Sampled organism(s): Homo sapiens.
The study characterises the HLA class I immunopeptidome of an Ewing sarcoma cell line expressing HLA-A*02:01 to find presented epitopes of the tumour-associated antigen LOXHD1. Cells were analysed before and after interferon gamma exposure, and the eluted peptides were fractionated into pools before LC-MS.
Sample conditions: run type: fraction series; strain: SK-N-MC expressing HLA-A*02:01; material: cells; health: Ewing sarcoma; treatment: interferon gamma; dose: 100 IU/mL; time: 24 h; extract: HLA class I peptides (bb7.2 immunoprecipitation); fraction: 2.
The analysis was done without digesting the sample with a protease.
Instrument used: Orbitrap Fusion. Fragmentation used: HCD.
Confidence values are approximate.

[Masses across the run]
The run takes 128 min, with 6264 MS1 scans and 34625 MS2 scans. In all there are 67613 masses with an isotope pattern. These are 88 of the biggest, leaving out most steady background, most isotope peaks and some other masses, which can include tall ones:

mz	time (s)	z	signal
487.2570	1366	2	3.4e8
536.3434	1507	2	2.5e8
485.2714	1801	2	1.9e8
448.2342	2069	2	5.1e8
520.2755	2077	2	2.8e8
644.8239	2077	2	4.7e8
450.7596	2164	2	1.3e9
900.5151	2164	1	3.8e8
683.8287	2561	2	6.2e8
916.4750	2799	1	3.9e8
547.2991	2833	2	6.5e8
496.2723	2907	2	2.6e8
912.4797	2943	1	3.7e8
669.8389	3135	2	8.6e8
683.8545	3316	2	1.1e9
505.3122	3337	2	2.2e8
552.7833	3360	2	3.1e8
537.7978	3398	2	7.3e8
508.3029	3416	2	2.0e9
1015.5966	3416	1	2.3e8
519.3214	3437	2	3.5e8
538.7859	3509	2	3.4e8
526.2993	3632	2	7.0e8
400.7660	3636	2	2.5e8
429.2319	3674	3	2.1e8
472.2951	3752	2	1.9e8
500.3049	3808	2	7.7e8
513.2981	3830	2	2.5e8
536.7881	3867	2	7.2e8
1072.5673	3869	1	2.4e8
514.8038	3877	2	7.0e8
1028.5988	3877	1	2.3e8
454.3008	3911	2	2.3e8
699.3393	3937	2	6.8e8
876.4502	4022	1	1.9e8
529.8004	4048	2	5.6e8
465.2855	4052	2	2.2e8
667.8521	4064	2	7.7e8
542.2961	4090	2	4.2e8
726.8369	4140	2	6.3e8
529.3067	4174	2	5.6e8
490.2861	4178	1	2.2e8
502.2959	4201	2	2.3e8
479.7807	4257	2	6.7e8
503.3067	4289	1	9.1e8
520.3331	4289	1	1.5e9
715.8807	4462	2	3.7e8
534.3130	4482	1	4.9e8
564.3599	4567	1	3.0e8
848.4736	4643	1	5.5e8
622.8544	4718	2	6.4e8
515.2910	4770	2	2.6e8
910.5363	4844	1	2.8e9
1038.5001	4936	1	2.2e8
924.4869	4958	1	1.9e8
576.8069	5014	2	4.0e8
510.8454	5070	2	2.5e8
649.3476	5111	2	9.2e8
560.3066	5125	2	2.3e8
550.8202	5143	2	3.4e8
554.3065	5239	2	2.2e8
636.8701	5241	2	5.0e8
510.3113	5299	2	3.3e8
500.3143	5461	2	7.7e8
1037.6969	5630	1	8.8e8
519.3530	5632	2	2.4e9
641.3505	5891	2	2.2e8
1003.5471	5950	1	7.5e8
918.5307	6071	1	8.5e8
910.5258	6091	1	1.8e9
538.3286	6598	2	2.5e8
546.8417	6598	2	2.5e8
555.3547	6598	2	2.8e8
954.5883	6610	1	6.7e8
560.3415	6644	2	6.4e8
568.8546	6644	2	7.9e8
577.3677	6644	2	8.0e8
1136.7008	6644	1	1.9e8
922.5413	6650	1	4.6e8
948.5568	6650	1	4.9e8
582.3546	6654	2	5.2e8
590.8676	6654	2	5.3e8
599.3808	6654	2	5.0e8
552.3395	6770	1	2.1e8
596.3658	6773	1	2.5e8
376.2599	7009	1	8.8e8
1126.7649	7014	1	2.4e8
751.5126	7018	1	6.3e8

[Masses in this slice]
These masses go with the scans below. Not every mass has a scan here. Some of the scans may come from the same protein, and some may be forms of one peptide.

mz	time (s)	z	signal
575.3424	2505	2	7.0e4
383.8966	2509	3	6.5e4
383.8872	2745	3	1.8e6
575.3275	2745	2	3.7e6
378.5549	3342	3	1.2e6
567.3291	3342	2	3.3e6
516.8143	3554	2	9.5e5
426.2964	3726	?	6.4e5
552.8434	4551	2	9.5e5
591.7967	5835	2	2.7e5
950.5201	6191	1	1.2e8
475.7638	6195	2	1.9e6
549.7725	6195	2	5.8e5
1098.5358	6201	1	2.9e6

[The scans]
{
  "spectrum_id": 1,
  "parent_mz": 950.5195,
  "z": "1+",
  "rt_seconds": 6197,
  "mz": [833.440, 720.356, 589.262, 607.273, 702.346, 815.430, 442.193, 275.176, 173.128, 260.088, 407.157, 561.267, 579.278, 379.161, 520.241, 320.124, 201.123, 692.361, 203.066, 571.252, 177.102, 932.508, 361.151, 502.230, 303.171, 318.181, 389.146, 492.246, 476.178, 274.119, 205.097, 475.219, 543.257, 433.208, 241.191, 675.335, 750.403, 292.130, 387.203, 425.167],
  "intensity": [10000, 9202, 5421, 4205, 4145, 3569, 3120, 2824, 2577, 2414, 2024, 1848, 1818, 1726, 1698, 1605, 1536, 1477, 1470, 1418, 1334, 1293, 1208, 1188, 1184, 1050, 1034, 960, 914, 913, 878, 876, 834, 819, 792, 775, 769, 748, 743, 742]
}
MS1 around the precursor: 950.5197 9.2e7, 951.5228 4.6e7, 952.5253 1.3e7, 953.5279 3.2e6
Peptide call: SLSDGFIIV
ID confidence: 0.99
Other possibilities: -
Source protein: Kinetochore-associated protein 1 (KNTC1, P50748)
Labelled peaks: b8 (833.440) | b7 (720.356) | b6-H2O (589.262) | b6 (607.273) | b7-H2O (702.346) | b8-H2O (815.430) | b5-H2O (442.193) | a2 (173.128) | internal-SDG (260.088) | internal-SDGF (407.157) | a6 (579.278) | internal-DGF (320.124) | b2 (201.123) | a7 (692.361) | internal-SD (203.066) | internal-GF-CO (177.102) | precursor-H2O (932.508) | internal-GFI (318.181) | internal-GF (205.097) | internal-DGFI (433.208) | y7 (750.403)

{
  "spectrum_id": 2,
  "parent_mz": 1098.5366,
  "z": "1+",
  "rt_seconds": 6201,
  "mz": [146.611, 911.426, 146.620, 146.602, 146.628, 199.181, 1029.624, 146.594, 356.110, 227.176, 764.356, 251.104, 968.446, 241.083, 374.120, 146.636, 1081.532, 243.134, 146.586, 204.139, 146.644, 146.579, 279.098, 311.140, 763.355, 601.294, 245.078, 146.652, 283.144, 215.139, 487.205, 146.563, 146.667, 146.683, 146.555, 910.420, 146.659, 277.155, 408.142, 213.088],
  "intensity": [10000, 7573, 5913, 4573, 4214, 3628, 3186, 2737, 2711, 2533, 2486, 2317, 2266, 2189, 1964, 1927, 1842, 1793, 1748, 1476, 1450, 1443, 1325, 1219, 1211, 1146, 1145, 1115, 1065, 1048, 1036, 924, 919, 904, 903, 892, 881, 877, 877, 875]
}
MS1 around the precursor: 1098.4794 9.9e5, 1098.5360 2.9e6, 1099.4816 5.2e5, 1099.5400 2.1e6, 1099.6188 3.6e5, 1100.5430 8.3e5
Peptide call: LLEEDYFGL
ID confidence: 0.90
Other possibilities: -
Source protein: Protein 4.1 (EPB41, P11171)
Labelled peaks: a2 (199.181) | b2 (227.176) | b6 (763.355) | b7 (910.420)

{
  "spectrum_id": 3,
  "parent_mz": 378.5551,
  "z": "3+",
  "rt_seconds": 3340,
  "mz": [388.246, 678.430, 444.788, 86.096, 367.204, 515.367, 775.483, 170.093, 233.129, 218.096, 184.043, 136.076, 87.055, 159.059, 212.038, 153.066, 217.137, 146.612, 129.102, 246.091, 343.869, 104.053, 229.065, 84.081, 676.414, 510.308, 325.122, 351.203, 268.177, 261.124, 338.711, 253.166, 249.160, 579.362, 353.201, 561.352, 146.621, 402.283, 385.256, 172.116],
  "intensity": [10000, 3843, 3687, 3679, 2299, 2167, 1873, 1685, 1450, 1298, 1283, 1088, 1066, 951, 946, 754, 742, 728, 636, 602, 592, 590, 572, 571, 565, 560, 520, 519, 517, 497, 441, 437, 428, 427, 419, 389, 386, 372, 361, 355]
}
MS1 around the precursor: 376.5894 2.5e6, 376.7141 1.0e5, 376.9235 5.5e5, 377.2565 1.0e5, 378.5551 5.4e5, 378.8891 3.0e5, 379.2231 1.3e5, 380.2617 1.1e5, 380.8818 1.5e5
Peptide call: NMIPYLRKV
ID confidence: 0.99
Other possibilities: -
Source protein: Kinetochore-associated protein 1 (KNTC1, P50748)
Labelled peaks: y6^2 (388.246) | y5 (678.430) | y7^2 (444.788) | imm L/I (86.096) | y4 (515.367) | y6 (775.483) | internal-PY-CO (233.129) | a2 (218.096) | imm Y (136.076) | a1 (87.055) | b2 (246.091) | imm M (104.053) | b2-NH3 (229.065) | imm K-NH3 (84.081) | y8^2 (510.308) | internal-PY (261.124) | internal-YLRK (561.352) | y3 (402.283) | y3-NH3 (385.256)

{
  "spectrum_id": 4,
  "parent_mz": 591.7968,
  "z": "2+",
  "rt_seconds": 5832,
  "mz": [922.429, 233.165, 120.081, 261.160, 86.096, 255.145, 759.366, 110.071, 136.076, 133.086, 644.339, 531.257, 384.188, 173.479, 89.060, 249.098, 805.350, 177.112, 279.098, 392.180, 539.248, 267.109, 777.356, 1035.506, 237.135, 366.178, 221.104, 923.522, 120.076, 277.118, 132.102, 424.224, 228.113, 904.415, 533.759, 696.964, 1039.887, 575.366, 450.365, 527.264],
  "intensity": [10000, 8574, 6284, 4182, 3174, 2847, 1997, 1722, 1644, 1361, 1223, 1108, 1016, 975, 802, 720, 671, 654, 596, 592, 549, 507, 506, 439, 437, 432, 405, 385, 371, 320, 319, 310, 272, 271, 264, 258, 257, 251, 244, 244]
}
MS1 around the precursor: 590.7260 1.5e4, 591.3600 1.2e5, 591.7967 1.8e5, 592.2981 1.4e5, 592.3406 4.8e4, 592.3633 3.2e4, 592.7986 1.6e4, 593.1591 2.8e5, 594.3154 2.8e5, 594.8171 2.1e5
Peptide call: FIYDLFEHV
ID confidence: 0.99
Other possibilities: -
Source protein: Unconventional myosin-X (MYO10, Q9HD67)
Labelled peaks: y7 (922.429) | a2 (233.165) | imm F (120.081) | b2 (261.160) | imm L/I (86.096) | y2 (255.145) | y6 (759.366) | imm H (110.071) | imm Y (136.076) | y5 (644.339) | y4 (531.257) | y3 (384.188) | internal-EH-H2O (249.098) | internal-YD (279.098) | internal-IYD (392.180) | b4 (539.248) | internal-EH (267.109) | y8 (1035.506) | y2-H2O (237.135) | y3-H2O (366.178) | internal-FE (277.118) | b3 (424.224) | y7-H2O (904.415) | internal-LFEH (527.264)

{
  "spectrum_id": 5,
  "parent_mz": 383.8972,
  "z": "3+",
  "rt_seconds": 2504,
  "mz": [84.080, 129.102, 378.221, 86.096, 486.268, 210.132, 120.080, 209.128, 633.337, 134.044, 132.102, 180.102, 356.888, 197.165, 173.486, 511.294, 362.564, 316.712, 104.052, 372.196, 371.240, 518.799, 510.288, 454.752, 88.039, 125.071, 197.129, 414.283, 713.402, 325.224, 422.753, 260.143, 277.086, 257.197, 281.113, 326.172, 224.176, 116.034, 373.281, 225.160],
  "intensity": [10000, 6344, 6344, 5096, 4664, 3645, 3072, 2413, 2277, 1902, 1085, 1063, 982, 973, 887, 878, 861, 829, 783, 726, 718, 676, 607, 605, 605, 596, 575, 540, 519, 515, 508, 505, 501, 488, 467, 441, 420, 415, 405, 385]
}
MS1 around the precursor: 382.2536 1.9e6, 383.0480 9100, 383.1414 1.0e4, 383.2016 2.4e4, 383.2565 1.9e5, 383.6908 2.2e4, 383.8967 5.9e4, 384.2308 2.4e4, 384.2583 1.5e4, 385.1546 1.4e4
Peptide call: KLM[Oxidation]EMKKLL
ID confidence: 0.90
Other possibilities: KLMEM[Oxidation]KKLL (confidence 0.10)
The peaks do not settle the modification site.
Source protein: Kinetochore-associated protein 1 (KNTC1, P50748)
Labelled peaks (first sequence): imm K-NH3 (84.080) | precursor-NH3^3 (378.221) | imm L/I (86.096) | y1 (132.102) | y8^2 (511.294) | precursor-CH4SO^3 (362.564) | y5^2 (316.712) | imm M (104.052) | b3-NH3 (372.196) | y7^2 (454.752) | b6-CH4SO (713.402) | b3-CH4SO (325.224) | y7-CH4SO^2 (422.753) | b2-H2O (224.176) | y3 (373.281) | b2-NH3 (225.160)

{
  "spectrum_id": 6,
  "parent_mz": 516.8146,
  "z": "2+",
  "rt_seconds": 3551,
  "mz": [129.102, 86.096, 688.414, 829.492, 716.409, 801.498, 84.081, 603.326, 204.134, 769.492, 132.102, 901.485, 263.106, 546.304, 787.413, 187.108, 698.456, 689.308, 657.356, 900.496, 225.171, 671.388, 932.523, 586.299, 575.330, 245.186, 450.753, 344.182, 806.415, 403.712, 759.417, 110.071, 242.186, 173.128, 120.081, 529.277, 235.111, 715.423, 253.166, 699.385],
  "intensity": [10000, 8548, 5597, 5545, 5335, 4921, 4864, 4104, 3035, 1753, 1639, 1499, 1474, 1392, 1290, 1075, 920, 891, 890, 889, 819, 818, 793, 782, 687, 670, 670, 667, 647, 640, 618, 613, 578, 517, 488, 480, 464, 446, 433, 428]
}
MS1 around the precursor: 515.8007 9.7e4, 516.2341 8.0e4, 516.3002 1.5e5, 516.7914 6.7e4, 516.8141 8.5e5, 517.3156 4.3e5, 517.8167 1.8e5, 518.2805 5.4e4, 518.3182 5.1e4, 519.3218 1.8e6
Peptide call: RLFEGIIKG
ID confidence: 0.99
Other possibilities: -
Source protein: Peripheral plasma membrane protein CASK (CASK, O14936)
Labelled peaks: imm L/I (86.096) | a6 (688.414) | b7 (829.492) | b6 (716.409) | a7 (801.498) | imm K-NH3 (84.081) | b5 (603.326) | y2 (204.134) | b4 (546.304) | y2-NH3 (187.108) | b5-NH3 (586.299) | a5 (575.330) | internal-IK (242.186) | imm F (120.081) | b4-NH3 (529.277) | b2-NH3 (253.166) | b6-NH3 (699.385)

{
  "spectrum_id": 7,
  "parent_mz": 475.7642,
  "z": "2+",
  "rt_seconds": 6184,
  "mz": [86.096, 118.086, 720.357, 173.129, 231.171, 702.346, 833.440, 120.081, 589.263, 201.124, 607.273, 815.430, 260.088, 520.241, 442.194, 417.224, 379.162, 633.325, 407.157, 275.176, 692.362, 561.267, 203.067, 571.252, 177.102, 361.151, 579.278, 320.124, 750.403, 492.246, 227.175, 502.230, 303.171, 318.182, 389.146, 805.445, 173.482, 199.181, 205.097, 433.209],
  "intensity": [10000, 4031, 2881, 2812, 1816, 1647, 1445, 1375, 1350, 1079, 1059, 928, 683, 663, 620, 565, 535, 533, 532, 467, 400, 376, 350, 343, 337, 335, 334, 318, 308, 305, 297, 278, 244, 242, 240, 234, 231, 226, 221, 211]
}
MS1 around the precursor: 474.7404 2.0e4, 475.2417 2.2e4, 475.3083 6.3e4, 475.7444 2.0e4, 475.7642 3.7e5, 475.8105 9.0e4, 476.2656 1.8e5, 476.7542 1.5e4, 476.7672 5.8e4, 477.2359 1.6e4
Same neutral mass as scan 1, in a different charge state and at about the same time. Shared peaks include that scan's b2, b6, b7, b8 and y7.
Peptide call: SLSDGFIIV
ID confidence: 0.90
Other possibilities: -
Source protein: Kinetochore-associated protein 1 (KNTC1, P50748)
Labelled peaks: imm L/I (86.096) | y1 (118.086) | b7 (720.357) | a2 (173.129) | y2 (231.171) | b7-H2O (702.346) | b8 (833.440) | imm F (120.081) | b6-H2O (589.263) | b2 (201.124) | b6 (607.273) | b8-H2O (815.430) | internal-SDG (260.088) | b5-H2O (442.194) | internal-SDGF (407.157) | a7 (692.362) | internal-SD (203.067) | internal-GF-CO (177.102) | a6 (579.278) | internal-DGF (320.124) | y7 (750.403) | internal-II (227.175) | internal-GFI (318.182) | a8 (805.445) | internal-II-CO (199.181) | internal-GF (205.097) | internal-DGFI (433.209)

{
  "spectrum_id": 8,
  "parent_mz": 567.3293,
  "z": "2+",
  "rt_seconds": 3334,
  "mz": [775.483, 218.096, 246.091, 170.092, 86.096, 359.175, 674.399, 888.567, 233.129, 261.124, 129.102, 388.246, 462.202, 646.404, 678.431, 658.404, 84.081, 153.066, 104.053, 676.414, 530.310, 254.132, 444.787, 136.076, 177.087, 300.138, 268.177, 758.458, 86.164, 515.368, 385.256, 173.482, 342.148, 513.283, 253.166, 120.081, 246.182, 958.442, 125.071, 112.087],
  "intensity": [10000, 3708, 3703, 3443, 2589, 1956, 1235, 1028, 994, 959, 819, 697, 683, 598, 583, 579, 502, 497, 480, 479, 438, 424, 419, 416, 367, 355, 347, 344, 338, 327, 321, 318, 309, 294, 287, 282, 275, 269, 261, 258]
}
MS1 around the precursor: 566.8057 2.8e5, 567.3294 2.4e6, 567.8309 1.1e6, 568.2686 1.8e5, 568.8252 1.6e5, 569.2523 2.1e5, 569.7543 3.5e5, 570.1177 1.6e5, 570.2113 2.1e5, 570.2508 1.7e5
Same neutral mass as scan 3, at another charge and at about the same time. The peaks in common include that scan's b2, y4, y5, y6, y6^2 and y7^2.
Peptide call: NMIPYLRKV
ID confidence: 0.99
Other possibilities: -
Source protein: Kinetochore-associated protein 1 (KNTC1, P50748)
Labelled peaks: y6 (775.483) | a2 (218.096) | b2 (246.091) | imm L/I (86.096) | b3 (359.175) | y7 (888.567) | internal-PY-CO (233.129) | internal-PY (261.124) | y6^2 (388.246) | y5 (678.431) | internal-PYLRK (658.404) | imm K-NH3 (84.081) | imm M (104.053) | internal-PYLR (530.310) | y7^2 (444.787) | imm Y (136.076) | y6-NH3 (758.458) | y4 (515.368) | y3-NH3 (385.256) | b3-NH3 (342.148) | y2 (246.182) | imm R-NH3 (112.087)

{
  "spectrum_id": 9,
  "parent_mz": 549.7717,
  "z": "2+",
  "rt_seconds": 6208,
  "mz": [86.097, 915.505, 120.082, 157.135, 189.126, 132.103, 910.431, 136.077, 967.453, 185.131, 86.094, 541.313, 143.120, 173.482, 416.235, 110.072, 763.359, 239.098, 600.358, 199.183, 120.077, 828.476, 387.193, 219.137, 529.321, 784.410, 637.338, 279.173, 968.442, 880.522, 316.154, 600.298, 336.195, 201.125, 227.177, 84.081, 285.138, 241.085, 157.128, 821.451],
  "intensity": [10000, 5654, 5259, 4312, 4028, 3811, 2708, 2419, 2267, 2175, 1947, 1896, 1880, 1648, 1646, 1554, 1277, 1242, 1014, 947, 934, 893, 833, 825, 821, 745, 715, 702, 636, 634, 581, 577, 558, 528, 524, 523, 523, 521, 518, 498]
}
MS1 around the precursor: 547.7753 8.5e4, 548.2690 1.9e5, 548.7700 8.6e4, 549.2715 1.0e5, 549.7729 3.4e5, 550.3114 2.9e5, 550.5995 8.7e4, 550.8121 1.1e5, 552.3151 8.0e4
Same neutral mass as scan 2, in a different charge state and at about the same time. The peaks in common include scan 2's b2, b6 and b7.
Peptide call: LLEEDYFGL
ID confidence: 0.99
Other possibilities: -
Source protein: Protein 4.1 (EPB41, P11171)
Labelled peaks: imm L/I (86.097) | imm F (120.082) | y2 (189.126) | y1 (132.103) | b7 (910.431) | imm Y (136.077) | b8 (967.453) | b6 (763.359) | a2 (199.183) | b5 (600.298) | y3 (336.195) | b2 (227.177)
Probable second peptide in the scan: ALSDLALHFL, 2+, precursor 550.31. Ions: b2 (185.131) | y2 (279.173) | b4 (387.193) | y3 (416.235) | y4 (529.321) | y5 (600.358) | y7 (828.476) | y8 (915.505)

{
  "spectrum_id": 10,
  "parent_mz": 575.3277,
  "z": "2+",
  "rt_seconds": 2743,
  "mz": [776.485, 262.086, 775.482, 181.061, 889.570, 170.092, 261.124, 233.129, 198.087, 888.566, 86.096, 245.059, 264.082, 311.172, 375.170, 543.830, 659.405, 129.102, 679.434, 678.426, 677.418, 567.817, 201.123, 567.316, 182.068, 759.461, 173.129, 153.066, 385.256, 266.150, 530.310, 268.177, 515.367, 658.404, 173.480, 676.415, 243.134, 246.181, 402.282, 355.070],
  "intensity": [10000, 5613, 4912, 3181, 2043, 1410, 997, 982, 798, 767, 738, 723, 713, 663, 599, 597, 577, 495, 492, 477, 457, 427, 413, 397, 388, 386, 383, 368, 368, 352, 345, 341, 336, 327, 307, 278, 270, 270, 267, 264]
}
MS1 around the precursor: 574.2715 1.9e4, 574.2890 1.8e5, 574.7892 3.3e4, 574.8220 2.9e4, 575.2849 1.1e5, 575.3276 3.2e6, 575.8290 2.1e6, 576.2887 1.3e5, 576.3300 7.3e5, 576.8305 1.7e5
Relative to scan 8, this peptide measures about 16.00 Da heavier. The peaks in common include that scan's y2, y4, y5, y6 and y7. Shifted by that mass: scan 8's b2 to 262.086, b3 to 375.170.
Peptide call: NM[Oxidation]IPYLRKV
ID confidence: 0.99
Other possibilities: -
Source protein: Kinetochore-associated protein 1 (KNTC1, P50748)
Labelled peaks: b2 (262.086) | y6 (775.482) | b2-CH4SO (198.087) | y7 (888.566) | imm L/I (86.096) | b2-NH3 (245.059) | b3-CH4SO (311.172) | b3 (375.170) | y5 (678.426) | y3-NH3 (385.256) | internal-PYLR (530.310) | y4 (515.367) | internal-PYLRK (658.404) | y2 (246.181) | y3 (402.282)

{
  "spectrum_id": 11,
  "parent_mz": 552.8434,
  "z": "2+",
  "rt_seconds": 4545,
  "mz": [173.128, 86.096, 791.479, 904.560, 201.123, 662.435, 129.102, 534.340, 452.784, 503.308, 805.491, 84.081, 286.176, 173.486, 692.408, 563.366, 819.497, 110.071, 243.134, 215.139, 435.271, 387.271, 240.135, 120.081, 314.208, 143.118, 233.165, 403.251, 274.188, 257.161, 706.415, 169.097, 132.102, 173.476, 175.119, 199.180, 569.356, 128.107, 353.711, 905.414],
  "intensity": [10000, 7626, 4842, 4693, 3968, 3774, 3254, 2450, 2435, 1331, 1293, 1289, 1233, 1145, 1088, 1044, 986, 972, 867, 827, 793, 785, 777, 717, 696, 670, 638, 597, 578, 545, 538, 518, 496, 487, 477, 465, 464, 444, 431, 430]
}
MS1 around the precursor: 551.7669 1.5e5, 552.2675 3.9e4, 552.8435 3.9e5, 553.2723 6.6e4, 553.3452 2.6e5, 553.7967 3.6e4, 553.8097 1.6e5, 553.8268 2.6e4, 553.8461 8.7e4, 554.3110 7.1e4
Peptide call: SILEKFIRV
ID confidence: 0.99
Other possibilities: -
Source protein: Kinetochore-associated protein 1 (KNTC1, P50748)
Labelled peaks: a2 (173.128) | imm L/I (86.096) | y6 (791.479) | y7 (904.560) | b2 (201.123) | y5 (662.435) | y4 (534.340) | y7^2 (452.784) | imm K-NH3 (84.081) | b5^2 (286.176) | internal-LE (243.134) | internal-LE-CO (215.139) | y3 (387.271) | imm F (120.081) | b3 (314.208) | y2 (274.188) | y2-NH3 (257.161)

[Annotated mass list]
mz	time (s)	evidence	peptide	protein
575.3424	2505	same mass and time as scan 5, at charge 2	KLM[Oxidation]EMKKLL (site uncertain)	KNTC1
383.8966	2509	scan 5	KLM[Oxidation]EMKKLL (site uncertain)	KNTC1
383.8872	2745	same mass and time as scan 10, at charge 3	NM[Oxidation]IPYLRKV	KNTC1
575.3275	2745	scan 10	NM[Oxidation]IPYLRKV	KNTC1
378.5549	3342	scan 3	NMIPYLRKV	KNTC1
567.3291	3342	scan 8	NMIPYLRKV	KNTC1
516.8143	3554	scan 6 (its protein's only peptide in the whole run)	RLFEGIIKG	CASK (rests on one peptide)
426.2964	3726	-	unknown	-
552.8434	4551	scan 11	SILEKFIRV	KNTC1
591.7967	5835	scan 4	FIYDLFEHV	MYO10
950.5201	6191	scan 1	SLSDGFIIV	KNTC1
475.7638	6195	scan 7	SLSDGFIIV	KNTC1
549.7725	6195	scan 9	LLEEDYFGL	EPB41
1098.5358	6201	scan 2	LLEEDYFGL	EPB41

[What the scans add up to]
- Scans 1, 3, 5, 7, 8, 10 and 11: 4 peptides of Kinetochore-associated protein 1 (KNTC1, P50748). These scans cover residues 54-62, 735-743, 838-846 and 1990-1998 of its 2209 residues.